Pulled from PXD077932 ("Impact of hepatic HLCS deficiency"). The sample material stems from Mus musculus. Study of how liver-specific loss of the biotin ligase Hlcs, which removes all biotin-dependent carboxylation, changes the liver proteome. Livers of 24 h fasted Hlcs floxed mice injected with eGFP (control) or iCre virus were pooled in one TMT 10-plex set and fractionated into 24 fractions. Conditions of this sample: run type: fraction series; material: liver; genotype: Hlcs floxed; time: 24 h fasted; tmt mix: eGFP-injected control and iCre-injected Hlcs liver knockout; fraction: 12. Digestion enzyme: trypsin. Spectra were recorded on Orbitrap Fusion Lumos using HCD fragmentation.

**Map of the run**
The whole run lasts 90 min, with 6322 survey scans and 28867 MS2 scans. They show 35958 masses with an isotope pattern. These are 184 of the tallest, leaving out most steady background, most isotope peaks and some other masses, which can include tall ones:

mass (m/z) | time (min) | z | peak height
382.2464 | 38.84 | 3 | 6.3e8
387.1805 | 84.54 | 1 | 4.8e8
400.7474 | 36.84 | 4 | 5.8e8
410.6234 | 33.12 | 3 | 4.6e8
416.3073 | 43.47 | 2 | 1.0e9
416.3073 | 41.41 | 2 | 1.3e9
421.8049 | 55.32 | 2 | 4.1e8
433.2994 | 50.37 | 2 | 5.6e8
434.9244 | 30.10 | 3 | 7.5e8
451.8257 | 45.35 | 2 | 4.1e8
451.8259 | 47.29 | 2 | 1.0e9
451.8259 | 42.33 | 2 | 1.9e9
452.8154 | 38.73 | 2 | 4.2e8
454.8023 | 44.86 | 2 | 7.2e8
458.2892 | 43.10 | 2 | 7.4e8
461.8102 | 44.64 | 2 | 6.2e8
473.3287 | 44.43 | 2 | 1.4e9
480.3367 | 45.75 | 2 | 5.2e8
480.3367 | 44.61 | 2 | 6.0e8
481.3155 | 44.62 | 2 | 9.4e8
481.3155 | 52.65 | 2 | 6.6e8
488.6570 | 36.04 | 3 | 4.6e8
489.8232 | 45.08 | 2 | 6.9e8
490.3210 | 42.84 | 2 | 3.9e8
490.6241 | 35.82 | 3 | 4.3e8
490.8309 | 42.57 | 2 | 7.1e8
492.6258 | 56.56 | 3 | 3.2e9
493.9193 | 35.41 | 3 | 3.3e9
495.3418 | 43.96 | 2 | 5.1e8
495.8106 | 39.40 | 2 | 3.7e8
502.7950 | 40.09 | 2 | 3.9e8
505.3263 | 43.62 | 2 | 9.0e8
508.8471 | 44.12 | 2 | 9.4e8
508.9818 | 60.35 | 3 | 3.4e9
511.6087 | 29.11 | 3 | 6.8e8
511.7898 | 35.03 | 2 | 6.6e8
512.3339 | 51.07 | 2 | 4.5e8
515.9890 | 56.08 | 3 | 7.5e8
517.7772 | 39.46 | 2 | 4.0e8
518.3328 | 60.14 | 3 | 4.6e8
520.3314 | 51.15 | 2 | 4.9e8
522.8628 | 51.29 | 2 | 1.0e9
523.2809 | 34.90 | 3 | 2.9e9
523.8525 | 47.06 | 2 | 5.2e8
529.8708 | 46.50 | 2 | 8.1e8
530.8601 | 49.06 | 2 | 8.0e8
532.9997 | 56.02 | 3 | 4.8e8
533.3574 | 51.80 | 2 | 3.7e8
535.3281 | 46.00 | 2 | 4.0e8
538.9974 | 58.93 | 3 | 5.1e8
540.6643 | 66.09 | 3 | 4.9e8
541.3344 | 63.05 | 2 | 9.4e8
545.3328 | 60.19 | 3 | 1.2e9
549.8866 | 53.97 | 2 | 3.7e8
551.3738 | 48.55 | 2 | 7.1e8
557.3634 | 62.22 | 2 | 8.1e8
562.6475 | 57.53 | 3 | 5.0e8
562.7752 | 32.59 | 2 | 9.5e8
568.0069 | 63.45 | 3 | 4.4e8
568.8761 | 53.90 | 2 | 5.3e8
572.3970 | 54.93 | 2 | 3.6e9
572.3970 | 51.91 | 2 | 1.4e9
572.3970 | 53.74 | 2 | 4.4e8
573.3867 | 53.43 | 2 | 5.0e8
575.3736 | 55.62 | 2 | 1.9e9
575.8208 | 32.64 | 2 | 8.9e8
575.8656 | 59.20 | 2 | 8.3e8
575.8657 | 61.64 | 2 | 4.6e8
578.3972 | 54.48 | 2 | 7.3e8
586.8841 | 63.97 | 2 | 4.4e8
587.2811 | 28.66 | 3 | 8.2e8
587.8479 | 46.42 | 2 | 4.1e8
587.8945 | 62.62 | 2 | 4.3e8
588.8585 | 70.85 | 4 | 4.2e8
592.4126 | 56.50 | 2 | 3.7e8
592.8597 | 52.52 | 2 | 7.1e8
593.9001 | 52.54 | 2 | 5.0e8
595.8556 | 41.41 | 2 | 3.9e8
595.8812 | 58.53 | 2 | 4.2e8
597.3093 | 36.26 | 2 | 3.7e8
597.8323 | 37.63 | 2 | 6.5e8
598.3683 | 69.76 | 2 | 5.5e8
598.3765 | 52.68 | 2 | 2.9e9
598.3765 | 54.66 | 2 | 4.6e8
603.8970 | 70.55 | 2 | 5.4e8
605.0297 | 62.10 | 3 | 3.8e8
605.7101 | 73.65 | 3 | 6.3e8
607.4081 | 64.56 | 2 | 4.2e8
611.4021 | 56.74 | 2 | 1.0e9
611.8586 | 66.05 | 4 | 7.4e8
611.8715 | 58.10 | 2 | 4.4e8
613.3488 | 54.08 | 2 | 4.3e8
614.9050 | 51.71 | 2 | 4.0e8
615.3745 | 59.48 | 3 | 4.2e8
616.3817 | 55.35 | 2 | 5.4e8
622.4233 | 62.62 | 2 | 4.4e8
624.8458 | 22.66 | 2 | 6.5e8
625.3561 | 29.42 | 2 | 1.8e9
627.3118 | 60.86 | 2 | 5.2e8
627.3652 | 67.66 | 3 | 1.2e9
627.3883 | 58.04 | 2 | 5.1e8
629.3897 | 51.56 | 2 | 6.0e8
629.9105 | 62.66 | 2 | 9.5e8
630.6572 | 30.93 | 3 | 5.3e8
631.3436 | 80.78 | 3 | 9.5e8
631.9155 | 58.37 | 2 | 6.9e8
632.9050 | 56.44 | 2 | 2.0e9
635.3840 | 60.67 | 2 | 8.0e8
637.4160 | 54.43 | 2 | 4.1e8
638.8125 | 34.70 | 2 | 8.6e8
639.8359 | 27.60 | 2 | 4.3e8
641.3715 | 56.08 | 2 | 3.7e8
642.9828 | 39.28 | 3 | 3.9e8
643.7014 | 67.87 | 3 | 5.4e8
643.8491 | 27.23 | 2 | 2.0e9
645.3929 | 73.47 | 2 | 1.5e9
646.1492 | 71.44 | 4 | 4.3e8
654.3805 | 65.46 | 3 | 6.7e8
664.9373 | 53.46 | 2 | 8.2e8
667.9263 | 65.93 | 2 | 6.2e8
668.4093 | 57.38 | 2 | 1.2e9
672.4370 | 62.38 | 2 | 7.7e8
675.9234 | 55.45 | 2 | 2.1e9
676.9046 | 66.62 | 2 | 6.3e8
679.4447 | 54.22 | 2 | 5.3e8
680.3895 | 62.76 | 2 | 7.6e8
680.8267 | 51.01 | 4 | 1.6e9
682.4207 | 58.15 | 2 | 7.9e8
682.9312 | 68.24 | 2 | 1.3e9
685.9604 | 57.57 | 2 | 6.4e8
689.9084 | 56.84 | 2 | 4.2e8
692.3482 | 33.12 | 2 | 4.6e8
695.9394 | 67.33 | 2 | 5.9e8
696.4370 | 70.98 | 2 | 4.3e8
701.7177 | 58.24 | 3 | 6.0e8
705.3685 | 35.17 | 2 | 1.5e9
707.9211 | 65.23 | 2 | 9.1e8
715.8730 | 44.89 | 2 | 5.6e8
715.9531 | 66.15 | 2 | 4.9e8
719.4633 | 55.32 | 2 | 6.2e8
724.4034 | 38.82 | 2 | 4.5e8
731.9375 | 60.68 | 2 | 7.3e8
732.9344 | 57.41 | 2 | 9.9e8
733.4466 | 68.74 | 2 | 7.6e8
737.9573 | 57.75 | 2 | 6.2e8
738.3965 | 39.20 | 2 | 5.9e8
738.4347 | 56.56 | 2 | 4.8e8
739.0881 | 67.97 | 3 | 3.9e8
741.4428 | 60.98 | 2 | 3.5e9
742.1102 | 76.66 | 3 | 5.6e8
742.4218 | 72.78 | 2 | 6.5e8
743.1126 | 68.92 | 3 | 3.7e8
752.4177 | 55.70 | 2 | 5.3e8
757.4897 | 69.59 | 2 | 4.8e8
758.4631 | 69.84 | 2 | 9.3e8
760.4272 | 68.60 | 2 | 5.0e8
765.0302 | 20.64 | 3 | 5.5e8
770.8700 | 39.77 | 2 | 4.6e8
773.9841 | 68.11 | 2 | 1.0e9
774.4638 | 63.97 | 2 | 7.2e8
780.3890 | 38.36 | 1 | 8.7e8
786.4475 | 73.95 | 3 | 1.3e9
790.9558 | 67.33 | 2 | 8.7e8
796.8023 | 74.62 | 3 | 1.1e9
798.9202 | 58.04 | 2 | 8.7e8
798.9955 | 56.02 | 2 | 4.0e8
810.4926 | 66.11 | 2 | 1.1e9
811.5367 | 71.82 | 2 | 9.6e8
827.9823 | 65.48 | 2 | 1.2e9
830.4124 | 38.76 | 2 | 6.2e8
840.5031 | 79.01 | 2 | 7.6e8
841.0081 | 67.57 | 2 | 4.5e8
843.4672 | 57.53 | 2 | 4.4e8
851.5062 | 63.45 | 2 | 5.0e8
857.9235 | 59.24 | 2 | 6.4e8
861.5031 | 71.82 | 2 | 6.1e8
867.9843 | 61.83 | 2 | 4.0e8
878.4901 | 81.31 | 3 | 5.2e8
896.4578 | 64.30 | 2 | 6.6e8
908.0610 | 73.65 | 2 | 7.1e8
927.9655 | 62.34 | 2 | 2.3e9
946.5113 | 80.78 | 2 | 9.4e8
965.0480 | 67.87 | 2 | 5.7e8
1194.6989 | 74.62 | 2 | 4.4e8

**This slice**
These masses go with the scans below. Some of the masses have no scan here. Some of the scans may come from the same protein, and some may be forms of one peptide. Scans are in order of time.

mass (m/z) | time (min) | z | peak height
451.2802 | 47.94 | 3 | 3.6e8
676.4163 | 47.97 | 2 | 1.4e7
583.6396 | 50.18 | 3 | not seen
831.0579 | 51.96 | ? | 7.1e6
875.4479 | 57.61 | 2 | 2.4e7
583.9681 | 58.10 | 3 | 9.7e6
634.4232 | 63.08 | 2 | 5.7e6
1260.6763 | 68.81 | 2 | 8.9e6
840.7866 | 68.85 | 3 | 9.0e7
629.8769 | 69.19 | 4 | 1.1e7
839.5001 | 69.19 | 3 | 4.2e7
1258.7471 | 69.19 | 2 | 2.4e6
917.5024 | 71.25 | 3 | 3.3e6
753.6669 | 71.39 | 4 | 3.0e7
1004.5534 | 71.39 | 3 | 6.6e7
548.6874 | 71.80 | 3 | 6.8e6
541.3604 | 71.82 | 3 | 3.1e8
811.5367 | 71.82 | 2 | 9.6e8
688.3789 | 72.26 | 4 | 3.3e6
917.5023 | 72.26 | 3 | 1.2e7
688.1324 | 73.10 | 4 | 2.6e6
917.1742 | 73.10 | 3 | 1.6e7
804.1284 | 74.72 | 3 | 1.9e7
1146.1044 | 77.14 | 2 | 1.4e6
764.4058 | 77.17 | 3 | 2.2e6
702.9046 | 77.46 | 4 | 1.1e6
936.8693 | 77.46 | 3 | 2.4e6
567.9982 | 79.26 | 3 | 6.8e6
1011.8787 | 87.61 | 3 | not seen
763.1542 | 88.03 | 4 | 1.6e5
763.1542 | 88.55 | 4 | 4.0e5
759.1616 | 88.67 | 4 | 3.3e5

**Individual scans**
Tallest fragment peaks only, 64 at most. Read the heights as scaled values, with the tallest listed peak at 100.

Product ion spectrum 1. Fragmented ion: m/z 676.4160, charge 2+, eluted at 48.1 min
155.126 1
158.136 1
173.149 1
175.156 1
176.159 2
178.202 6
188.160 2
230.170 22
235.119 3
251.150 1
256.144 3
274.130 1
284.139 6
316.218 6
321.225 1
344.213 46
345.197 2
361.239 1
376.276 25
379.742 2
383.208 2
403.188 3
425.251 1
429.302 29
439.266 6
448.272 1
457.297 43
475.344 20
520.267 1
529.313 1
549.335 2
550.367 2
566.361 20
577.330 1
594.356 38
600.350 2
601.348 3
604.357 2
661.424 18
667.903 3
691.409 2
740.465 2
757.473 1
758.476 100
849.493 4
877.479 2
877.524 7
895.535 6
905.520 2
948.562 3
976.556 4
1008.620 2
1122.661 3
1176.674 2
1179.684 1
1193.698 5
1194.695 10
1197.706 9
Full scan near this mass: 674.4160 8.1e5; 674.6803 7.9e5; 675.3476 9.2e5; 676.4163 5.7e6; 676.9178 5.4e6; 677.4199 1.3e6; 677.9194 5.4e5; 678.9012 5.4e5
Best match: (+229.16)-NIHPWVK(+229.16)
Probability: 99%
Protein: Carbamoyl-phosphate synthase [ammonia], mitochondrial (Cps1, Q8C196)
Annotation:
230.17: tag ion
235.12: int. HP
251.15: int. IH
256.14: int. PW-28
284.14: int. PW
316.22: a1
344.21: b1
376.28: y1
379.74: y4^2+
383.21: int. PWV
429.30: a2
448.27: y5^2+
457.30: b2
475.34: y2
520.27: int. HPWV
566.36: a3
577.33: b3-17
594.36: b3
661.42: y3
667.90: prec-17^2+
691.41: b4
740.47: y4-18
758.48: y4
895.54: y5
948.56: a6
976.56: b6
1008.62: y6

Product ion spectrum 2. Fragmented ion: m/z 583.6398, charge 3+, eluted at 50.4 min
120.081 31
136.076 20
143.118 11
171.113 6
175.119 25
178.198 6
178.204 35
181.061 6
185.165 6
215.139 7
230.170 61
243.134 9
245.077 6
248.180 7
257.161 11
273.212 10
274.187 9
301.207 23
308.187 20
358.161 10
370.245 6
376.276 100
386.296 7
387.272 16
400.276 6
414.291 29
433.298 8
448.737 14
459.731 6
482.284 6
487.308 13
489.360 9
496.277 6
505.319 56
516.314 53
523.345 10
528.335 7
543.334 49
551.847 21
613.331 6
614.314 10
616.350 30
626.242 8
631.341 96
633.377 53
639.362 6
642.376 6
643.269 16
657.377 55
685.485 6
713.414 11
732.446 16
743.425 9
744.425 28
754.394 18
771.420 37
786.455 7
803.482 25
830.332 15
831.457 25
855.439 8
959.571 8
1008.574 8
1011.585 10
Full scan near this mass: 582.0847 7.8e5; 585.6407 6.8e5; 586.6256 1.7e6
Best match: (+229.16)-ALENNM(+15.99)SLDEIVR
Probability: 99%
Protein: Carbamoyl-phosphate synthase [ammonia], mitochondrial (Cps1, Q8C196)
Annotation:
175.12: y1
215.14: int. LE-28
230.17: tag ion
243.13: int. LE
245.08: int. DE
257.16: y2-17
273.21: a1
274.19: y2
301.21: b1
358.16: int. LDE
370.25: y3-17
386.30: a2
387.27: y3
414.29: b2
516.31: y4
543.33: b3
613.33: y5-18
614.31: y5-17
631.34: y5
639.36: b4-18
657.38: b4
743.43: a5
744.43: y6
754.39: b5-17
771.42: b5
831.46: y7

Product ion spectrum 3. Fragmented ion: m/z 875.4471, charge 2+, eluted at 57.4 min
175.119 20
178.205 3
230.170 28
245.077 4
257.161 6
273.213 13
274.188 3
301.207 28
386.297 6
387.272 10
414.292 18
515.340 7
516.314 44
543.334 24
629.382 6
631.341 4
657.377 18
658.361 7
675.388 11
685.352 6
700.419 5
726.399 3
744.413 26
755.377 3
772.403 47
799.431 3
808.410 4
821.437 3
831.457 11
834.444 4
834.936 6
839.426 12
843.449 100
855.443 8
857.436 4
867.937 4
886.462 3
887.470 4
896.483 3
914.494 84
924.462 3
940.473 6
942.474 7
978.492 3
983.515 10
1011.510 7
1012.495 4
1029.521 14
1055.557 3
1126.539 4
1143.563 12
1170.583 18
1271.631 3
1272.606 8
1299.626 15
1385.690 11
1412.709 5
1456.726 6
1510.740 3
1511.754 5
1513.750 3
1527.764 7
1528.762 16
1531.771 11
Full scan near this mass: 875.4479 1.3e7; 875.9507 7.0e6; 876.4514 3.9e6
Relative to scan 2, the neutral mass is about 0.98 Da heavier. Shared peaks include scan 2's b3, b4, y1, y2, y3, y4, y5 and y7. Shifted by that mass: scan 2's b5 to 772.40.
Best match: (+229.16)-ALENN(+0.98)M(+15.99)SLDEIVR
Probability: 95%
Protein: Carbamoyl-phosphate synthase [ammonia], mitochondrial (Cps1, Q8C196)
Annotation:
175.12: y1
230.17: tag ion
257.16: y2-17
273.21: a1
274.19: y2
301.21: b1
386.30: a2
387.27: y3
414.29: b2
515.34: a3
516.31: y4
543.33: b3
629.38: a4
631.34: y5
657.38: b4
744.41: a5
755.38: b5-17
772.40: b5
831.46: y7
843.45: prec-64^2+
855.44: b6-64
914.49: y8-64
942.47: b7-64
978.49: y8
1029.52: y9-64
1055.56: b8-64
1143.56: y10-64
1170.58: b9-64
1272.61: y11-64
1299.63: b10-64
1385.69: y12-64
1412.71: b11-64

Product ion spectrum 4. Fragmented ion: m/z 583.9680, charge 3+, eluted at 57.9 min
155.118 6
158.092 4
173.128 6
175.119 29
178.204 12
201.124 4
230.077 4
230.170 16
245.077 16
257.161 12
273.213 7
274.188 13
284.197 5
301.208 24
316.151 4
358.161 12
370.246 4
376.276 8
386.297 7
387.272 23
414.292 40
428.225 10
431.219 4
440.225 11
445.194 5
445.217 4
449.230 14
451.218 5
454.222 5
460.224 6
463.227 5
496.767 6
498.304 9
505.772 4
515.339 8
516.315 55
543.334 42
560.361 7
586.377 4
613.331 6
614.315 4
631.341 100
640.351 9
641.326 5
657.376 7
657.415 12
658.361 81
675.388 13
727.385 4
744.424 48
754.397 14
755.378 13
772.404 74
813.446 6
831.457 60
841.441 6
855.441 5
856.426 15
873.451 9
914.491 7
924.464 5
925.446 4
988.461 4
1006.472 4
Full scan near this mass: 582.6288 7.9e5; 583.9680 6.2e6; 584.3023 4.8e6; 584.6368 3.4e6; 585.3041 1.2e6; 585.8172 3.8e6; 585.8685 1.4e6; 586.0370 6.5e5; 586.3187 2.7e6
The same neutral mass as scan 3, at another charge. A modification may sit on another residue here, which would move the fragments between the two sites. Recurring here: scan 3's b3, b5, y1, y2, y3, y4, y5 and y7.
Best match: (+229.16)-ALEN(+0.98)NM(+15.99)SLDEIVR
Probability: 80%
Could also be: (+229.16)-ALENN(+0.98)M(+15.99)SLDEIVR 15%
Protein: Carbamoyl-phosphate synthase [ammonia], mitochondrial (Cps1, Q8C196)
Annotation (best match):
158.09: y1-17
173.13: int. SL-28
175.12: y1
201.12: int. SL
230.08: int. N(+0.98)N
230.17: tag ion
245.08: int. EN(+0.98)
257.16: y2-17
273.21: a1
274.19: y2
301.21: b1
316.15: int. SLD
358.16: int. LEN(+0.98)
370.25: y3-17
386.30: a2
387.27: y3
414.29: b2
445.19: int. SLDE
498.30: y4-18
515.34: a3
516.32: y4
543.33: b3
613.33: y5-18
614.32: y5-17
631.34: y5
640.35: b4-18
658.36: b4
744.42: y6
754.40: b5-18
755.38: b5-17
772.40: b5
813.45: y7-18
831.46: y7
855.44: b6-64
914.49: y8-64
988.46: b7-18
1006.47: b7

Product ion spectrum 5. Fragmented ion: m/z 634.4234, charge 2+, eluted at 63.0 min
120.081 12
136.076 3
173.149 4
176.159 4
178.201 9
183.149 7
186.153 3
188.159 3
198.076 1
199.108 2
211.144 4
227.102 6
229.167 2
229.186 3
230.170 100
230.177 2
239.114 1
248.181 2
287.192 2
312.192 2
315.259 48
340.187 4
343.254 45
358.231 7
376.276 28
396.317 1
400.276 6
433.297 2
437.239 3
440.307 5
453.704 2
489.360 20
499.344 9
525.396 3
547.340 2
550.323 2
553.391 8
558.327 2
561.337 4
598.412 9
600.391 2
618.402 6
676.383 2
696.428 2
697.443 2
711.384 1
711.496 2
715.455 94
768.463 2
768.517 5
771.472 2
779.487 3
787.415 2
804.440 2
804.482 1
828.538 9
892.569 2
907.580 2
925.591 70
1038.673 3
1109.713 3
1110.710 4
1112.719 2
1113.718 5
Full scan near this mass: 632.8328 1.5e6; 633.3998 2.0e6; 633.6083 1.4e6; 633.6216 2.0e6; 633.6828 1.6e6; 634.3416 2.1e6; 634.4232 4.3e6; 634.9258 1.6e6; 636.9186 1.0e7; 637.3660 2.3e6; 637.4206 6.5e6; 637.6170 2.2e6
Best match: (+229.16)-IPLPEIK(+229.16)
Probability: 98%
Protein: Carbamoyl-phosphate synthase [ammonia], mitochondrial (Cps1, Q8C196) (or a close relative)
Annotation:
183.15: int. PL-28
199.11: int. PE-28
211.14: int. PL
227.10: int. PE
230.17: tag ion
315.26: a1
340.19: int. LPE
343.25: b1
358.23: y4^2+
376.28: y1
437.24: int. PLPE
440.31: b2
489.36: y2
525.40: a3
550.32: int. PLPEI
553.39: b3
600.39: y3-18
618.40: y3
697.44: y4-18
715.46: y4
779.49: b5
828.54: y5
892.57: b6
907.58: y6-18
925.59: y6

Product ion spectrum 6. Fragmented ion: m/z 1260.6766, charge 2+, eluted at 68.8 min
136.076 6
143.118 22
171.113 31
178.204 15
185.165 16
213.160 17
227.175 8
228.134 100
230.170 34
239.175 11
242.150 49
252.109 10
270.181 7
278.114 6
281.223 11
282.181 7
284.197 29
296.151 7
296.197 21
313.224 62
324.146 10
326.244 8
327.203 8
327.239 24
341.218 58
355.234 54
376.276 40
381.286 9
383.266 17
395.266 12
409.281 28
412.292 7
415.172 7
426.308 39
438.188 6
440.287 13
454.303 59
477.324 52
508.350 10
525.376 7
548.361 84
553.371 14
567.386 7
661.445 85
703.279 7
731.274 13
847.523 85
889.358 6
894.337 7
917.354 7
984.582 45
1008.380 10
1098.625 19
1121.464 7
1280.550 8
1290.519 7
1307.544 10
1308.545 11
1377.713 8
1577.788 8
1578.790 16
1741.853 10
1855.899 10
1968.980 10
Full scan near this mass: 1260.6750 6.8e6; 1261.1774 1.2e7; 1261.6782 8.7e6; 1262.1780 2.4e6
Best match: VAGLLVLNYSNDYNHWLATK(+229.16)
Probability: 99%
Protein: Carbamoyl-phosphate synthase [ammonia], mitochondrial (Cps1, Q8C196)
Annotation:
136.08: immonium Y
143.12: a2
171.11: b2
185.17: int. LV-28
213.16: int. LV
227.18: int. LL
228.13: b3
230.17: tag ion
242.15: int. AGL
252.11: int. NH
278.11: int. NY
284.20: int. GLL
296.15: int. HW-28
313.22: a4
324.15: int. HW
326.24: int. LLV
327.20: int. VLN
341.22: b4
355.23: int. AGLL
376.28: y1
383.27: int. GLLV
415.17: int. YNH
426.31: a5
438.19: int. NHW
440.29: int. LVLN
454.30: b5
477.32: y2
525.38: a6
548.36: y3
553.37: b6
661.45: y4
847.52: y5
984.58: y6
1098.63: y7
1577.79: y11

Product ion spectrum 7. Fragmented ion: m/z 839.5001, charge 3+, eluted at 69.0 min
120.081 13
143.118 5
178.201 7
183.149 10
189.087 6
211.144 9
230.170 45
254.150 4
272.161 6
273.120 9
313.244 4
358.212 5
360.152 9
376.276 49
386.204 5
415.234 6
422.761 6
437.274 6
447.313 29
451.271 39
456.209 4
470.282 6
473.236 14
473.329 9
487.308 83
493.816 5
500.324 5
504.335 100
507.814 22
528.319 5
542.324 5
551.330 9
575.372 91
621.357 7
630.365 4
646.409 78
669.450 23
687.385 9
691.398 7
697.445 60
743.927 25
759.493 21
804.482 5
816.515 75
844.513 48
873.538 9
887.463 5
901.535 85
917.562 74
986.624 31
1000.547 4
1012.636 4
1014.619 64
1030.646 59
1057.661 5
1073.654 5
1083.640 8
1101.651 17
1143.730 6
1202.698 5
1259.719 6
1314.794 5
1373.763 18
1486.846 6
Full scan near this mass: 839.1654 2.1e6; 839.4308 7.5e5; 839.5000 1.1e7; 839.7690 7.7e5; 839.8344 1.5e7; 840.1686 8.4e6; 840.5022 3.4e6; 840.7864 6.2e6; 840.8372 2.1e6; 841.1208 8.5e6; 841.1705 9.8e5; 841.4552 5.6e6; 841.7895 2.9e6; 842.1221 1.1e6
Best match: K(+229.16)EPLFGISTGNIITGLAAGAK(+229.16)
Probability: 95%
Protein: Carbamoyl-phosphate synthase [ammonia], mitochondrial (Cps1, Q8C196)
Annotation:
120.08: immonium F
183.15: int. PL-28
189.09: int. ST
211.14: int. PL
230.17: tag ion
254.15: int. ITG-18
272.16: int. ITG
273.12: int. TGN
358.21: int. PLF
360.15: int. STGN
376.28: y1
386.20: int. TGNI
415.23: int. PLFG
422.76: b5^2+
447.31: y2
451.27: b6^2+
470.28: b2-17
487.31: b2
504.34: y3
507.81: b7^2+
528.32: int. PLFGI
542.32: b8-18^2+
551.33: b8^2+
575.37: y4
621.36: b10-18^2+
630.37: b10^2+
646.41: y5
669.45: a4
687.39: b11^2+
697.45: b4
743.93: b12^2+
759.49: y6
816.52: y7
844.51: b5
873.54: a6
901.54: b6
917.56: y8
986.62: a7
1012.64: y9-18
1014.62: b7
1030.65: y9
1073.65: a8
1083.64: b8-18
1101.65: b8
1143.73: y10
1202.70: b9
1259.72: b10
1314.79: y12
1373.76: b11
1486.85: b12

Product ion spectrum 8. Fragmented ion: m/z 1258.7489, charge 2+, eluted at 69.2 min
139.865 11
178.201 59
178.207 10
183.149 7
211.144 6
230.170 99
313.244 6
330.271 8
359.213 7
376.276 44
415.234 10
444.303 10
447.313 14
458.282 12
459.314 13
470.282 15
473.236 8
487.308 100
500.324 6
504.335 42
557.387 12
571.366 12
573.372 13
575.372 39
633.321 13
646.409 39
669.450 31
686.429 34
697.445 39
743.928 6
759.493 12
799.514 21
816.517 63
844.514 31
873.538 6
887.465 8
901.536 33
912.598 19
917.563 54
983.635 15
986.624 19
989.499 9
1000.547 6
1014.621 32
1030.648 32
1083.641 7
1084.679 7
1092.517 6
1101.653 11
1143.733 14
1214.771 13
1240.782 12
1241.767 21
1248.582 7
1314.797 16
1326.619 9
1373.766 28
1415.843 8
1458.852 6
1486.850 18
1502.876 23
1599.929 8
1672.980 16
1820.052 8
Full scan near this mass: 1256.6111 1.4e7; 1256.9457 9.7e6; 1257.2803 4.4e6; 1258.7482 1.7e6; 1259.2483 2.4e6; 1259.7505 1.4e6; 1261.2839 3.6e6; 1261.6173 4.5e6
Same neutral mass as scan 7, at another charge and at about the same time. Shared peaks include scan 7's y4, y5, y6, y7, y8, y9, y10 and y12.
Best match: K(+229.16)EPLFGISTGNIITGLAAGAK(+229.16)
Probability: 95%
Protein: Carbamoyl-phosphate synthase [ammonia], mitochondrial (Cps1, Q8C196)
Annotation:
183.15: int. PL-28
211.14: int. PL
230.17: tag ion
330.27: a1
376.28: y1
415.23: int. PLFG
447.31: y2
459.31: a2
470.28: b2-17
487.31: b2
504.34: y3
575.37: y4
646.41: y5
669.45: a4
697.45: b4
743.93: b12^2+
759.49: y6
816.52: y7
844.51: b5
873.54: a6
901.54: b6
917.56: y8
986.62: a7
1014.62: b7
1030.65: y9
1083.64: b8-18
1101.65: b8
1143.73: y10
1314.80: y12
1373.77: b11
1415.84: y13
1458.85: a12
1486.85: b12
1502.88: y14
1599.93: b13
1672.98: y16
1820.05: y17

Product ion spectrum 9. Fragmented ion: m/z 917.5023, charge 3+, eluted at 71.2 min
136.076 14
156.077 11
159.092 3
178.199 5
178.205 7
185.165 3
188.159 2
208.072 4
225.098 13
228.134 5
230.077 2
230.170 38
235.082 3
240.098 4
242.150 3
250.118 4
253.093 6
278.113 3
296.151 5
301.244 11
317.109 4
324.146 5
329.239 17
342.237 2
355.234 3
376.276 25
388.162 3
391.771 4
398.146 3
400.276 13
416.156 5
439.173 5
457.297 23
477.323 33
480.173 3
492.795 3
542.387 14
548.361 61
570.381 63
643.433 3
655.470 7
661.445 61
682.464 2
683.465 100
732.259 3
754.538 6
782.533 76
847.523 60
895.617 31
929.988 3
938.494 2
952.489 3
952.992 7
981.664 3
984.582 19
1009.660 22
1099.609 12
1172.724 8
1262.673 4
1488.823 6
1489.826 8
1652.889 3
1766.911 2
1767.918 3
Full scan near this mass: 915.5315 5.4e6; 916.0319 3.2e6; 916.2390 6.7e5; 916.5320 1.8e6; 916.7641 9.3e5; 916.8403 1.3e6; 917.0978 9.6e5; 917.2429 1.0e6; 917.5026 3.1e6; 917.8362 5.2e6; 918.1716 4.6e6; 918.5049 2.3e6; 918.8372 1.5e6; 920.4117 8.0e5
Relative to scan 6, the neutral mass is about 230.15 Da heavier. Shared peaks include that scan's y1, y2, y3, y4, y5 and y6.
Best match: (+229.16)-VAGLLVLNYSNDYN(+0.98)HWLATK(+229.16)
Probability: 99%
Protein: Carbamoyl-phosphate synthase [ammonia], mitochondrial (Cps1, Q8C196)
Annotation:
136.08: immonium Y
159.09: immonium W
225.10: int. N(+0.98)H-28
228.13: int. LN
230.08: int. ND
230.17: tag ion
242.15: int. AGL
250.12: int. NY-28
253.09: int. N(+0.98)H
278.11: int. NY
296.15: int. HW-28
301.24: a1
317.11: int. SND
324.15: int. HW
329.24: b1
355.23: int. AGLL
376.28: y1
400.28: b2
416.16: int. YN(+0.98)H
439.17: int. N(+0.98)HW
457.30: b3
477.32: y2
480.17: int. YSND
492.80: y6^2+
542.39: a4
548.36: y3
570.38: b4
643.43: y4-18
655.47: a5
661.45: y4
683.47: b5
754.54: a6
782.53: b6
847.52: y5
895.62: b7
952.49: b15^2+
981.66: a8
984.58: y6
1009.66: b8
1099.61: y7
1172.72: b9
1262.67: y8
1488.82: b12
1489.83: b12 13C
1766.91: b14
1767.92: b14 13C

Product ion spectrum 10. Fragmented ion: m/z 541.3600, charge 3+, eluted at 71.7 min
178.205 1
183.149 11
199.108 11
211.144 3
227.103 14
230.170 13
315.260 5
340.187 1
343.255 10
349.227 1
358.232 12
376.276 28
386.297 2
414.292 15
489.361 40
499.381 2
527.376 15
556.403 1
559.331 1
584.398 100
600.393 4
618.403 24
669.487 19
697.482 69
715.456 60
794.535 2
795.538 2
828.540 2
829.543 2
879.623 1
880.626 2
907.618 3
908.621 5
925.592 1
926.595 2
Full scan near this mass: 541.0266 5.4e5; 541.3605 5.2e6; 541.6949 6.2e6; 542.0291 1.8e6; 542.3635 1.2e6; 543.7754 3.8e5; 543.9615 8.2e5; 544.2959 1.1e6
Compared with scan 5, this peptide measures about 354.23 Da heavier. Recurring here: scan 5's b1, y1, y2, y3, y4, y4^2+, y5 and y6. Shifted by that mass: that scan's b2 to 794.54 (b6 here), b3 to 907.62 (b7 here).
Best match: (+229.16)-IALGIPLPEIK(+229.16)
Probability: 99%
Protein: Carbamoyl-phosphate synthase [ammonia], mitochondrial (Cps1, Q8C196)
Annotation:
183.15: int. IP-28
199.11: int. PE-28
211.14: int. IP
227.10: int. PE
230.17: tag ion
315.26: a1
340.19: int. LPE
343.26: b1
349.23: y4-18^2+
358.23: y4^2+
376.28: y1
386.30: a2
414.29: b2
489.36: y2
499.38: a3
527.38: b3
556.40: a4
584.40: b4
600.39: y3-18
618.40: y3
669.49: a5
697.48: b5
715.46: y4
794.54: b6
828.54: y5
879.62: a7
907.62: b7
925.59: y6

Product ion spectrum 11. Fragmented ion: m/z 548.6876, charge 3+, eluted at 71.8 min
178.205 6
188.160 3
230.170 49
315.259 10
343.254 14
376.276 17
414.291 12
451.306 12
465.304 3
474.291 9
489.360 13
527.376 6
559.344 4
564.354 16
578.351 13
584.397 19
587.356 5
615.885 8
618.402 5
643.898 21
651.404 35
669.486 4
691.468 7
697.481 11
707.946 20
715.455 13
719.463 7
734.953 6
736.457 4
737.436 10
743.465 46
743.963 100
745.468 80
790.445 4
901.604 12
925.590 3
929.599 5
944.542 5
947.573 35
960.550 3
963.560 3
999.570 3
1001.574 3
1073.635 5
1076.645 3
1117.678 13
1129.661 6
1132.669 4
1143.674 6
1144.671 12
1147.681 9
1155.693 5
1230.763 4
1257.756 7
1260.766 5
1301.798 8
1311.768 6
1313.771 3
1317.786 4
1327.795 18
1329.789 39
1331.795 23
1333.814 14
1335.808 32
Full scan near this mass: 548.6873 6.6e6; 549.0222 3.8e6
Best match: unidentified

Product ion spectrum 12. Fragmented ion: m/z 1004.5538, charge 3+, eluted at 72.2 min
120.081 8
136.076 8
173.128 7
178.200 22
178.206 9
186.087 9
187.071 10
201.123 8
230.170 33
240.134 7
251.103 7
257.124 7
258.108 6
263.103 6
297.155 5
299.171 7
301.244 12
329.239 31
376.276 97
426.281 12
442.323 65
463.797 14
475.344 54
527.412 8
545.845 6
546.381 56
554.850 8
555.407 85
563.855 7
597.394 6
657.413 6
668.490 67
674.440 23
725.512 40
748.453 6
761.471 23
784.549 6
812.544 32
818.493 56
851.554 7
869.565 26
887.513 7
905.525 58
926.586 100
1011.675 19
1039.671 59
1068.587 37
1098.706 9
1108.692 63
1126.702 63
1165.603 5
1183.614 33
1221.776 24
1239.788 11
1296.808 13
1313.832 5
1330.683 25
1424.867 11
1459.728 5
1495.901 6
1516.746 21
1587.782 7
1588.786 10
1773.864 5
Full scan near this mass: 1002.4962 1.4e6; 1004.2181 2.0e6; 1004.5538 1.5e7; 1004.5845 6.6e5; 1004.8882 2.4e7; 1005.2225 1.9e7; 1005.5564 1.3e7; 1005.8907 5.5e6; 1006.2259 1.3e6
Best match: (+229.16)-VLILGSGGLSIGQAGEFDYSGSQAVK(+229.16)
Probability: 99%
Protein: Carbamoyl-phosphate synthase [ammonia], mitochondrial (Cps1, Q8C196)
Annotation:
120.08: immonium F
136.08: immonium Y
173.13: int. LS-28
186.09: int. GQ
187.07: int. GE
201.12: int. LS
230.17: tag ion
251.10: int. YS
257.12: int. GQA
258.11: int. AGE
263.10: int. FD
299.17: int. IGQ
301.24: a1
329.24: b1
376.28: y1
442.32: b2
475.34: y2
527.41: a3
546.38: y3
555.41: b3
657.41: y4-17
668.49: b4
674.44: y4
725.51: b5
761.47: y5
784.55: a6
812.54: b6
818.49: y6
851.55: b7-18
869.57: b7
887.51: y7-18
905.53: y7
926.59: b8
1011.68: a9
1039.67: b9
1068.59: y8
1098.71: a10
1108.69: b10-18
1126.70: b10
1165.60: y9-18
1183.61: y9
1221.78: b11-18
1239.79: b11
1296.81: b12
1330.68: y10
1424.87: b13
1459.73: y11
1495.90: b14
1516.75: y12
1587.78: y13
1588.79: y13 13C

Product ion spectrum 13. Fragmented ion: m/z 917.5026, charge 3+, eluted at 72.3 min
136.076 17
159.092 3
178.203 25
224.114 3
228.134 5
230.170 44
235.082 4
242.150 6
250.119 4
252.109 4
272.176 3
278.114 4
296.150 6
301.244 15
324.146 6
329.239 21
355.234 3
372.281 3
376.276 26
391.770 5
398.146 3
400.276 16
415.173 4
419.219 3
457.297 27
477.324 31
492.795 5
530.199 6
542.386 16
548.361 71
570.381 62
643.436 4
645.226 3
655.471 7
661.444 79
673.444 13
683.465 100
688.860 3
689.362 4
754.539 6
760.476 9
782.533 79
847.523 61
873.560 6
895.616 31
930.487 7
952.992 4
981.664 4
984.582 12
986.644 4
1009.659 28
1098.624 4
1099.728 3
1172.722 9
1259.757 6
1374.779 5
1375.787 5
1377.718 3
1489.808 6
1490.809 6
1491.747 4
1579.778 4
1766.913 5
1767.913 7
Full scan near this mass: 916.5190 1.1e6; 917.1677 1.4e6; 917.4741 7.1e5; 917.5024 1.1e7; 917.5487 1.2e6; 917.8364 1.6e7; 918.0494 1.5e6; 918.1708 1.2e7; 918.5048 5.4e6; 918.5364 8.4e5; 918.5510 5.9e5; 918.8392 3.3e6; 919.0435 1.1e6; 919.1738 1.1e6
Same precursor as scan 9. A modification may sit on another residue here, which would move the fragments between the two sites. Recurring here: that scan's b14, y1, y2, y3, y4, y5, y6 and y6^2+.
Best match: (+229.16)-VAGLLVLNYSN(+0.98)DYNHWLATK(+229.16)
Probability: 99%
Protein: Carbamoyl-phosphate synthase [ammonia], mitochondrial (Cps1, Q8C196)
Annotation:
136.08: immonium Y
159.09: immonium W
224.11: int. NH-28
228.13: int. LN
230.17: tag ion
242.15: int. AGL
250.12: int. NY-28
252.11: int. NH
278.11: int. NY
296.15: int. HW-28
301.24: a1
324.15: int. HW
329.24: b1
355.23: int. AGLL
372.28: a2
376.28: y1
400.28: b2
415.17: int. YNH
457.30: b3
477.32: y2
492.80: y6^2+
530.20: int. DYNH
542.39: a4
548.36: y3
570.38: b4
643.44: y4-18
655.47: a5
661.44: y4
683.47: b5
688.86: y9^2+
689.36: y9^2+ 13C
754.54: a6
782.53: b6
847.52: y5
895.62: b7
981.66: a8
984.58: y6
1009.66: b8
1098.62: y7
1172.72: b9
1259.76: b10
1374.78: b11
1375.79: b11 13C
1489.81: b12
1490.81: b12 13C
1491.75: y10
1766.91: b14
1767.91: b14 13C

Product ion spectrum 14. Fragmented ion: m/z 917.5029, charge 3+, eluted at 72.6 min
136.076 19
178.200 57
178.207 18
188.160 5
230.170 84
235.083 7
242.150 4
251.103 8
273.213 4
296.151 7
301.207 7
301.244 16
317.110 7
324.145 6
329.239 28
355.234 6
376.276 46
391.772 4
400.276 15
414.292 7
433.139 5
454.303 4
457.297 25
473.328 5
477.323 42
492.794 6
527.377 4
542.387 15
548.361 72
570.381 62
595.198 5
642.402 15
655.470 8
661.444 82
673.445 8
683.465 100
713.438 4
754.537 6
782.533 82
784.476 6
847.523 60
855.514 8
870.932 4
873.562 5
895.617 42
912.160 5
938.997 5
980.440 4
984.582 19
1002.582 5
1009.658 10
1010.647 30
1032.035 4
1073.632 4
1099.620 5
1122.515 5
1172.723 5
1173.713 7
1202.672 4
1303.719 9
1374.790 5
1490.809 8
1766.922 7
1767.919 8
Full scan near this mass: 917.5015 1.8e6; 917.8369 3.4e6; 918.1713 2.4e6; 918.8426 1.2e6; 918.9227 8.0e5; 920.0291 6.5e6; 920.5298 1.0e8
Same precursor as scan 13 and at about the same time. A modification may sit on another residue here, which would move the fragments between the two sites. Shared peaks include scan 13's b14, y1, y2, y3, y4, y5, y6 and y6^2+.
Best match: (+229.16)-VAGLLVLN(+0.98)YSNDYNHWLATK(+229.16)
Probability: 75%
Could also be: (+229.16)-VAGLLVLNYSNDYN(+0.98)HWLATK(+229.16) 15%; (+229.16)-VAGLLVLNYSN(+0.98)DYNHWLATK(+229.16) 5%
Protein: Carbamoyl-phosphate synthase [ammonia], mitochondrial (Cps1, Q8C196)
Annotation (best match):
136.08: immonium Y
230.17: tag ion
242.15: int. AGL
251.10: int. YS
296.15: int. HW-28
301.24: a1
317.11: int. SND
324.15: int. HW
329.24: b1
355.23: int. AGLL
376.28: y1
400.28: b2
457.30: b3
477.32: y2
492.79: y6^2+
542.39: a4
548.36: y3
570.38: b4
655.47: a5
661.44: y4
683.47: b5
754.54: a6
782.53: b6
847.52: y5
870.93: y12^2+
895.62: b7
984.58: y6
1010.65: b8
1173.71: b9
1374.79: b11
1766.92: b14
1767.92: b14 13C

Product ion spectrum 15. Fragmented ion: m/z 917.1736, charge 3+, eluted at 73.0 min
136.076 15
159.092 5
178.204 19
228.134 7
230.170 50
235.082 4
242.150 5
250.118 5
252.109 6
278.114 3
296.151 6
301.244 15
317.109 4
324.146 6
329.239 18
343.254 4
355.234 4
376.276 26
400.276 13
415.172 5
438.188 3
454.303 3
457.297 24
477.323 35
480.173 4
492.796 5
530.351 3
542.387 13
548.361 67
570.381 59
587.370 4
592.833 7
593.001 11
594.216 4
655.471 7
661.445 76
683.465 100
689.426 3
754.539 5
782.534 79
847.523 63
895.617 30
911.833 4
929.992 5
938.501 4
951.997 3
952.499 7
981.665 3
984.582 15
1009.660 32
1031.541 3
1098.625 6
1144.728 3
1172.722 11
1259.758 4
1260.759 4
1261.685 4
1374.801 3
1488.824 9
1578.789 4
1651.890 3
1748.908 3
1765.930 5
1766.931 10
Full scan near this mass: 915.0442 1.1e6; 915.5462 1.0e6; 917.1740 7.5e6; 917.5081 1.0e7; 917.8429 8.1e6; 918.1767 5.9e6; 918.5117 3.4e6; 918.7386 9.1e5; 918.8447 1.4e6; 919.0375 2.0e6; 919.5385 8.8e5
Compared with scan 6, the neutral mass is about 229.16 Da heavier. The peaks in common include scan 6's y1, y2, y3, y4, y5, y6 and y7. Moved by the same mass: scan 6's b2 to 400.28, b3 to 457.30, b4 to 570.38, b5 to 683.47, b6 to 782.53.
Best match: (+229.16)-VAGLLVLNYSNDYNHWLATK(+229.16)
Probability: 99%
Protein: Carbamoyl-phosphate synthase [ammonia], mitochondrial (Cps1, Q8C196)
Annotation:
136.08: immonium Y
159.09: immonium W
228.13: int. LN
230.17: tag ion
242.15: int. AGL
250.12: int. NY-28
252.11: int. NH
278.11: int. NY
296.15: int. HW-28
301.24: a1
317.11: int. SND
324.15: int. HW
329.24: b1
355.23: int. AGLL
376.28: y1
400.28: b2
415.17: int. YNH
438.19: int. NHW
457.30: b3
477.32: y2
480.17: int. YSND
492.80: y6^2+
530.35: y3-18
542.39: a4
548.36: y3
570.38: b4
655.47: a5
661.45: y4
683.47: b5
754.54: a6
782.53: b6
847.52: y5
895.62: b7
952.00: b15^2+
952.50: b15^2+ 13C
981.67: a8
984.58: y6
1009.66: b8
1098.63: y7
1144.73: a9
1172.72: b9
1259.76: b10
1260.76: b10 13C
1261.69: y8
1488.82: b12
1651.89: b13
1748.91: b14-17
1765.93: b14
1766.93: b14 13C

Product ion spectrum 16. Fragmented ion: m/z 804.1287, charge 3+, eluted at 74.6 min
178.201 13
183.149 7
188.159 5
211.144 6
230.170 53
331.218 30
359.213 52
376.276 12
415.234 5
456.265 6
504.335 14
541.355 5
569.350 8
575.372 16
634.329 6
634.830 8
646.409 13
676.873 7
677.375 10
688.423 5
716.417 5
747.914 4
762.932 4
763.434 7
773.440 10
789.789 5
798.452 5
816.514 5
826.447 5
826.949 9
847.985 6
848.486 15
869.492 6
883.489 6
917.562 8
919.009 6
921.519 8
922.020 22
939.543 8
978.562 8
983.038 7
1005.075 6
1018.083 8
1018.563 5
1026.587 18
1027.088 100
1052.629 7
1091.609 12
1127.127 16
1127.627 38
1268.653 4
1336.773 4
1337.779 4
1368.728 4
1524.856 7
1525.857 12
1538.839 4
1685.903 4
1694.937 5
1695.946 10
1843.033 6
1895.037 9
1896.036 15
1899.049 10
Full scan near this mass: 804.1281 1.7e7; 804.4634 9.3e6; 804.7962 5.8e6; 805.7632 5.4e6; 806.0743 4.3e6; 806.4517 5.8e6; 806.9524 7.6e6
Best match: unassigned

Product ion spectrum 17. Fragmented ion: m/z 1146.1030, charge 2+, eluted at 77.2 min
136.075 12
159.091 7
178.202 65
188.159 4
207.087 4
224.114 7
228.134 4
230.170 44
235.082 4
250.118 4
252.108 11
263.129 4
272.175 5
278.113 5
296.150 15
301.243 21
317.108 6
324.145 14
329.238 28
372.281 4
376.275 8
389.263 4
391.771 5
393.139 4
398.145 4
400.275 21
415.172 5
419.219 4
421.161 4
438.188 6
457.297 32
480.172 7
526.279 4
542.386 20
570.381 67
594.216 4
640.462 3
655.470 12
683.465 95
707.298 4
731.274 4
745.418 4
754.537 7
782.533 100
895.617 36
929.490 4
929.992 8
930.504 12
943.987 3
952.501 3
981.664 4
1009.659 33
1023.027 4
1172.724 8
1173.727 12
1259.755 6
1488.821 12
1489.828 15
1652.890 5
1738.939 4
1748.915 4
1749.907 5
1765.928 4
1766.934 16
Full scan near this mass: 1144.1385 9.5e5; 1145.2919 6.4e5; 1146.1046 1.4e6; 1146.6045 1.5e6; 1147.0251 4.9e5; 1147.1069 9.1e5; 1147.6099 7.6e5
Compared with scan 15, this peptide measures about 458.31 Da lighter. Recurring here: that scan's b5, b6, b7, b8, b9, b10, b12 and b14. Shifted by that mass: scan 15's y6 to 526.28 (y4 here).
Best match: (+229.16)-VAGLLVLNYSNDYNHWLA
Probability: 99%
Protein: Carbamoyl-phosphate synthase [ammonia], mitochondrial (Cps1, Q8C196)
Annotation:
136.08: immonium Y
159.09: immonium W
224.11: int. NH-28
228.13: int. LN
230.17: tag ion
250.12: int. NY-28
252.11: int. NH
278.11: int. NY
296.15: int. HW-28
301.24: a1
317.11: int. SND
324.15: int. HW
329.24: b1
372.28: a2
393.14: int. NDY
400.28: b2
415.17: int. YNH
438.19: int. NHW
457.30: b3
480.17: int. YSND
526.28: y4
542.39: a4
570.38: b4
655.47: a5
683.47: b5
754.54: a6
782.53: b6
895.62: b7
981.66: a8
1009.66: b8
1172.72: b9
1259.76: b10
1488.82: b12
1489.83: b12 13C
1748.92: b14-17
1749.91: b14-17 13C
1765.93: b14

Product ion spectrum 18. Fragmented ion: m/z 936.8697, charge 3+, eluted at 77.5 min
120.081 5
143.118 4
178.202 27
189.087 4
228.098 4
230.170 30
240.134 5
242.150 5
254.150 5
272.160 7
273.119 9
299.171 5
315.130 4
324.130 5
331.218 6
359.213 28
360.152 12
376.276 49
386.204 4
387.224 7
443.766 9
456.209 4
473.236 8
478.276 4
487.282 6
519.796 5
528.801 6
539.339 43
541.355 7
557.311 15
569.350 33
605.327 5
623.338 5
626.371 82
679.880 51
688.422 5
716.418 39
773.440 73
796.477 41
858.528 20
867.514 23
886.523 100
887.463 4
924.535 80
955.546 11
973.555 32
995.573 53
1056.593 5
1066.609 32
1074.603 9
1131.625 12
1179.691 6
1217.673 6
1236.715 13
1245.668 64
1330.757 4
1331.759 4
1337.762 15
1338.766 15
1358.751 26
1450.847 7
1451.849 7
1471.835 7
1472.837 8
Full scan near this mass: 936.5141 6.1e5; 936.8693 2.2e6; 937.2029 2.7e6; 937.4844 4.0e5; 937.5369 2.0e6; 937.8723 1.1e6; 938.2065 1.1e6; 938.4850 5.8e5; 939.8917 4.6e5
Best match: (+229.16)-EPLFGISTGNIITGLAAGAK(+42.01)SYK(+229.16)
Probability: 90%
Protein: Carbamoyl-phosphate synthase [ammonia], mitochondrial (Cps1, Q8C196)
Annotation:
120.08: immonium F
143.12: immonium K(ac)
189.09: int. ST
230.17: tag ion
242.15: int. AK(+42.01)
254.15: int. ITG-18
272.16: int. ITG
273.12: int. TGN
299.17: int. GAK(+42.01)
331.22: a1
359.21: b1
360.15: int. STGN
376.28: y1
386.20: int. TGNI
539.34: y2
541.36: a3
569.35: b3
626.37: y3
688.42: a4
716.42: b4
773.44: b5
796.48: y4
858.53: a6
867.51: y5
886.52: b6
924.54: y6
955.55: b7-18
973.56: b7
995.57: y7
1056.59: b8-18
1066.61: y8
1074.60: b8
1131.63: b9
1179.69: y9
1217.67: a10
1236.72: y10
1245.67: b10
1330.76: a11
1331.76: a11 13C
1337.76: y11
1338.77: y11 13C
1358.75: b11
1450.85: y12
1451.85: y12 13C
1471.84: b12
1472.84: b12 13C

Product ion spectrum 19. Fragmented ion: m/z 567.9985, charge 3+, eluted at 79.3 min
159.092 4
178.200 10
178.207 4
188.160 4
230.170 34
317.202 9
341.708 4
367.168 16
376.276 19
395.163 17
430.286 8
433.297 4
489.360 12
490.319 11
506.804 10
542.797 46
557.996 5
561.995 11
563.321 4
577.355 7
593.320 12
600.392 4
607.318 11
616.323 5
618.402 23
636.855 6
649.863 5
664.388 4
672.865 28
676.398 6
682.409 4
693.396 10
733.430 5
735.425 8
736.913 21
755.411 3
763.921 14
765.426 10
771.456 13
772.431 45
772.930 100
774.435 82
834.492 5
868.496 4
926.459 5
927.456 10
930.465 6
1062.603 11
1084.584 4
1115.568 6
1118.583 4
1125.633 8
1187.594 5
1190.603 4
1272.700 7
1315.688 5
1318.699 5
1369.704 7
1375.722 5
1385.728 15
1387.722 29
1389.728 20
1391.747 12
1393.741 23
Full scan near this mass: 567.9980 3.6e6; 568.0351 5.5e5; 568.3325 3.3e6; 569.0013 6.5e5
Best match: (+229.16)-SIFSAVLDELK(+229.16) + a sodium ion in place of a proton (+21.982 Da) (site open)
Probability: 90%
Protein: Carbamoyl-phosphate synthase [ammonia], mitochondrial (Cps1, Q8C196)
Annotation:
230.17: tag ion
317.20: b1
376.28: y1
430.29: b2
489.36: y2
562.00: prec-18^3+
563.32: y8^2+
577.36: b3
600.39: y3-18
618.40: y3
636.86: y9^2+
664.39: b4
693.40: y10^2+
735.43: b5
755.41: y4
834.49: b6
868.50: y5
1084.58: b8
1125.63: y8
1272.70: y9

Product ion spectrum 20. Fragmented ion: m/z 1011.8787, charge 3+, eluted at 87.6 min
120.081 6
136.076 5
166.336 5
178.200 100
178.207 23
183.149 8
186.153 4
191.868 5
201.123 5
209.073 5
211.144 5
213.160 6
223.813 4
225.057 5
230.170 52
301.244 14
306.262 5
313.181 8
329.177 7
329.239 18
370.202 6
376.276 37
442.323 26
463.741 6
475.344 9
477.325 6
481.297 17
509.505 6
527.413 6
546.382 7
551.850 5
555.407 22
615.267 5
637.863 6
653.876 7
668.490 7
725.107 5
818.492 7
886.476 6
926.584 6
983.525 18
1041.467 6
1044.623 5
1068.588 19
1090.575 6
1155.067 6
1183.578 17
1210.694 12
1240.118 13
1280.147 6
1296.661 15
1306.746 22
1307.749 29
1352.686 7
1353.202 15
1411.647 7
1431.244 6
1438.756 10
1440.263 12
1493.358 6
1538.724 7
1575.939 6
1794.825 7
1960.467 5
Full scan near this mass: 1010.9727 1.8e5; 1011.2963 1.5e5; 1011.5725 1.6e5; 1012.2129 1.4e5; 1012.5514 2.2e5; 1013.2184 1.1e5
Against scan 12, the neutral mass is about 21.97 Da heavier. Recurring here: scan 12's b3, b4, b8, y1, y2, y3, y6 and y8. Shifted by that mass: that scan's y12 to 1538.72.
Best match: (+229.16)-VLILGSGGLSIGQAGEFDYSGSQAVK(+229.16) + a sodium ion in place of a proton (+21.982 Da) (site open)
Probability: 90%
Protein: Carbamoyl-phosphate synthase [ammonia], mitochondrial (Cps1, Q8C196)
Annotation:
120.08: immonium F
136.08: immonium Y
230.17: tag ion
301.24: a1
329.24: b1
376.28: y1
442.32: b2
475.34: y2
527.41: a3
546.38: y3
555.41: b3
668.49: b4
818.49: y6
926.58: b8
1068.59: y8
1155.07: y21^2+
1183.58: y22^2+
1240.12: y23^2+
1296.66: y24^2+
1353.20: y25^2+
1538.72: y12

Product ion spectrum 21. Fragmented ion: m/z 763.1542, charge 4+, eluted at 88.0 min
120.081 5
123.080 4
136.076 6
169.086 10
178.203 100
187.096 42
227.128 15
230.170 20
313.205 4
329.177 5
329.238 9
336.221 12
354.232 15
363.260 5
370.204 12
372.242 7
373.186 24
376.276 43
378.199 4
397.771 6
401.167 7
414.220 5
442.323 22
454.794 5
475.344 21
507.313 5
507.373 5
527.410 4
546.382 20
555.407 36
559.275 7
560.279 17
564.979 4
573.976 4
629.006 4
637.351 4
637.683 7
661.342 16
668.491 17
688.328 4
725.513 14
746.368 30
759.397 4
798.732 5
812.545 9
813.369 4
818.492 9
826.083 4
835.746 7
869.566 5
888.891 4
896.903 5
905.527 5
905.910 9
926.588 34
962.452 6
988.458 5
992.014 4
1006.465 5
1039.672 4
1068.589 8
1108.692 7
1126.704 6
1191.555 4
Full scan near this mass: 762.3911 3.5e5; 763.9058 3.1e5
Against scan 12, the neutral mass is about 37.95 Da heavier. Recurring here: that scan's b9, b10, y1, y2, y3, y6, y7 and y8.
Best match: (+229.16)-VLILGSGGLSIGQAGEFDYSGSQAVK(+229.16) and a calcium ion in place of two protons (+37.947 Da), position not fixed by the fragments
Probability: 90%
Protein: Carbamoyl-phosphate synthase [ammonia], mitochondrial (Cps1, Q8C196)
Annotation:
120.08: immonium F
136.08: immonium Y
230.17: tag ion
329.24: b1
376.28: y1
442.32: b2
475.34: y2
527.41: a3
546.38: y3
555.41: b3
668.49: b4
725.51: b5
812.55: b6
813.37: y13^2+
818.49: y6
869.57: b7
896.90: y15-18^2+
905.53: y7
905.91: y15^2+
926.59: b8
962.45: y16^2+
1039.67: b9
1068.59: y8
1108.69: b10-18
1126.70: b10
1191.56: y22^2+

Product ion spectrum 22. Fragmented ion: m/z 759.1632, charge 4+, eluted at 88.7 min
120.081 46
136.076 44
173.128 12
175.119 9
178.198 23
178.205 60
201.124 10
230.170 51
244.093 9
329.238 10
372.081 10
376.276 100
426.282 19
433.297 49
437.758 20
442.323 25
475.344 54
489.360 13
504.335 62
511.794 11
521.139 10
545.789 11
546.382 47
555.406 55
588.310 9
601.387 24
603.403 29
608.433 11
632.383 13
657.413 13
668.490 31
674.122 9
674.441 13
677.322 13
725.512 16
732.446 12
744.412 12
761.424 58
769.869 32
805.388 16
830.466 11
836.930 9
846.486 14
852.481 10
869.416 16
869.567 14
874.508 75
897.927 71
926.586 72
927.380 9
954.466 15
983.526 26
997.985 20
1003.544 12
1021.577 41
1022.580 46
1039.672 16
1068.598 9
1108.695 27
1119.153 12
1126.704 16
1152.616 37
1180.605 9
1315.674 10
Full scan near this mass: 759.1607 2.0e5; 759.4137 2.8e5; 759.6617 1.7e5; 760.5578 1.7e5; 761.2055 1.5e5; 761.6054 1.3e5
The same neutral mass as scan 20, in a different charge state. A modification may sit on another residue here, which would move the fragments between the two sites. Shared peaks include that scan's b2, b3, b4, b8, y1, y2, y3 and y8.
Best match: (+229.16)-VLILGSGGLSIGQAGEFDYSGSQAVK(+229.16) with a sodium ion in place of a proton (+21.982 Da) (unlocalised)
Probability: 90%
Protein: Carbamoyl-phosphate synthase [ammonia], mitochondrial (Cps1, Q8C196)
Annotation:
120.08: immonium F
136.08: immonium Y
173.13: int. LS-28
201.12: int. LS
230.17: tag ion
329.24: b1
376.28: y1
442.32: b2
475.34: y2
546.38: y3
555.41: b3
657.41: y4-17
668.49: b4
674.44: y4
725.51: b5
769.87: y12^2+
805.39: y13^2+
869.42: y14^2+
869.57: b7
897.93: y15^2+
926.59: b8
954.47: y16^2+
997.99: y17^2+
1039.67: b9
1068.60: y8
1108.70: b10-18
1126.70: b10

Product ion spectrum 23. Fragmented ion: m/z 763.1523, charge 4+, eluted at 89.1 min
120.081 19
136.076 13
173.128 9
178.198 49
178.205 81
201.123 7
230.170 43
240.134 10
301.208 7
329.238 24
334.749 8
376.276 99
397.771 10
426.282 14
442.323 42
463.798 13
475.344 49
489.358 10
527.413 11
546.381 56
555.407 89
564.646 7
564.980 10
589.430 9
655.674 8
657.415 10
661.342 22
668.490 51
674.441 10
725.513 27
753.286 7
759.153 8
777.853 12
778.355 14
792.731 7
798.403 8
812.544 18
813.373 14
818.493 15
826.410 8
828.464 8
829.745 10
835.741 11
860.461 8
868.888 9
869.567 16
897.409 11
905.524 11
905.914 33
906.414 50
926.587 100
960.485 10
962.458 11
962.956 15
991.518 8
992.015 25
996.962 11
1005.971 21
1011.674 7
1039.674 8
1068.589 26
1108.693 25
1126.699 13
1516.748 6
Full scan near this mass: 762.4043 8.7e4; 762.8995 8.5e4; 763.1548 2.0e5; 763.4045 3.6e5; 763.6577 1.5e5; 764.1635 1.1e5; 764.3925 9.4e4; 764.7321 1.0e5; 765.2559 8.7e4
The same precursor as scan 21. Recurring here: scan 21's y2, y3, y6, y7, y8, y13^2+, y15^2+ and y16^2+.
Best match: (+229.16)-VLILGSGGLSIGQAGEFDYSGSQAVK(+229.16) + a calcium ion in place of two protons (+37.947 Da) (site open)
Probability: 90%
Protein: Carbamoyl-phosphate synthase [ammonia], mitochondrial (Cps1, Q8C196)
Annotation:
120.08: immonium F
136.08: immonium Y
173.13: int. LS-28
201.12: int. LS
230.17: tag ion
329.24: b1
376.28: y1
442.32: b2
475.34: y2
527.41: a3
546.38: y3
555.41: b3
657.42: y4-17
668.49: b4
674.44: y4
725.51: b5
777.85: y12^2+
778.36: y12^2+ 13C
812.54: b6
813.37: y13^2+
818.49: y6
868.89: y14-17^2+
869.57: b7
905.52: y7
905.91: y15^2+
906.41: y15^2+ 13C
926.59: b8
962.46: y16^2+
962.96: y16^2+ 13C
996.96: y17-18^2+
1005.97: y17^2+
1011.67: a9
1039.67: b9
1068.59: y8
1108.69: b10-18
1126.70: b10

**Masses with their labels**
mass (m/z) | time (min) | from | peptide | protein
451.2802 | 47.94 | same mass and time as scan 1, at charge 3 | (+229.16)-NIHPWVK(+229.16) | Cps1
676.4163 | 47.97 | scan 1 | (+229.16)-NIHPWVK(+229.16) | Cps1
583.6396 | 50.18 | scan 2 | (+229.16)-ALENNM(+15.99)SLDEIVR | Cps1
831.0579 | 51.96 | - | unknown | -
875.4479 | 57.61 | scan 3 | (+229.16)-ALENN(+0.98)M(+15.99)SLDEIVR | Cps1
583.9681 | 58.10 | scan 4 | (+229.16)-ALEN(+0.98)NM(+15.99)SLDEIVR (site uncertain) | Cps1
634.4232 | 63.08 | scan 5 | (+229.16)-IPLPEIK(+229.16) | Cps1 (or a close relative)
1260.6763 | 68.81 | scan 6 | VAGLLVLNYSNDYNHWLATK(+229.16) | Cps1
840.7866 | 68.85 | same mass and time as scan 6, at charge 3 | VAGLLVLNYSNDYNHWLATK(+229.16) | Cps1
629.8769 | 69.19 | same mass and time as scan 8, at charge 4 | K(+229.16)EPLFGISTGNIITGLAAGAK(+229.16) | Cps1
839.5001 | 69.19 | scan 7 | K(+229.16)EPLFGISTGNIITGLAAGAK(+229.16) | Cps1
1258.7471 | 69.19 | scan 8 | K(+229.16)EPLFGISTGNIITGLAAGAK(+229.16) | Cps1
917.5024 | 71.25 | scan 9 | (+229.16)-VAGLLVLNYSNDYN(+0.98)HWLATK(+229.16) | Cps1
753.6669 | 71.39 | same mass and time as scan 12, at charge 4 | (+229.16)-VLILGSGGLSIGQAGEFDYSGSQAVK(+229.16) | Cps1
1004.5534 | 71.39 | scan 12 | (+229.16)-VLILGSGGLSIGQAGEFDYSGSQAVK(+229.16) | Cps1
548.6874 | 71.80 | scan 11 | unknown | -
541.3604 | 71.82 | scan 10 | (+229.16)-IALGIPLPEIK(+229.16) | Cps1
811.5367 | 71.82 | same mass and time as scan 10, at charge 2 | (+229.16)-IALGIPLPEIK(+229.16) | Cps1
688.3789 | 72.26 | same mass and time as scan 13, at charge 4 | (+229.16)-VAGLLVLNYSN(+0.98)DYNHWLATK(+229.16) | Cps1
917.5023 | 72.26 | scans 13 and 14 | (+229.16)-VAGLLVLNYSN(+0.98)DYNHWLATK(+229.16) | Cps1
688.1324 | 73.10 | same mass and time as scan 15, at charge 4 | (+229.16)-VAGLLVLNYSNDYNHWLATK(+229.16) | Cps1
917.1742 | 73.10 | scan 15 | (+229.16)-VAGLLVLNYSNDYNHWLATK(+229.16) | Cps1
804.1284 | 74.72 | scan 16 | unknown | -
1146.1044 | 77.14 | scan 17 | (+229.16)-VAGLLVLNYSNDYNHWLA | Cps1
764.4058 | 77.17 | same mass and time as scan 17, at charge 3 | (+229.16)-VAGLLVLNYSNDYNHWLA | Cps1
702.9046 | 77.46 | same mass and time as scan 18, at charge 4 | (+229.16)-EPLFGISTGNIITGLAAGAK(+42.01)SYK(+229.16) | Cps1
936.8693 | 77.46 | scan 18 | (+229.16)-EPLFGISTGNIITGLAAGAK(+42.01)SYK(+229.16) | Cps1
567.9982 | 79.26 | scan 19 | (+229.16)-SIFSAVLDELK(+229.16) + a sodium ion in place of a proton (+21.982 Da) (site open) | Cps1
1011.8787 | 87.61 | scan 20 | (+229.16)-VLILGSGGLSIGQAGEFDYSGSQAVK(+229.16) and a sodium ion in place of a proton (+21.982 Da), position not fixed by the fragments | Cps1
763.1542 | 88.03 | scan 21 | (+229.16)-VLILGSGGLSIGQAGEFDYSGSQAVK(+229.16) with a calcium ion in place of two protons (+37.947 Da); the site is not settled | Cps1
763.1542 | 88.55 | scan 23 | (+229.16)-VLILGSGGLSIGQAGEFDYSGSQAVK(+229.16) + a calcium ion in place of two protons (+37.947 Da) (site open) | Cps1
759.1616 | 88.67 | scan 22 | (+229.16)-VLILGSGGLSIGQAGEFDYSGSQAVK(+229.16) and a sodium ion in place of a proton (+21.982 Da), position not fixed by the fragments | Cps1

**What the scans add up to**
- Scans 1, 2, 3, 4, 5, 6, 7, 8, 9, 10, 12, 13, 14, 15, 17, 18, 19, 20, 21, 22 and 23: 10 peptides of Carbamoyl-phosphate synthase [ammonia], mitochondrial (Cps1, Q8C196). These scans cover residues 128-147, 287-310, 425-450, 741-751, 857-869, 936-942 and 1090-1100 of its 1500 residues. 1 of the peptides could also come from a close relative.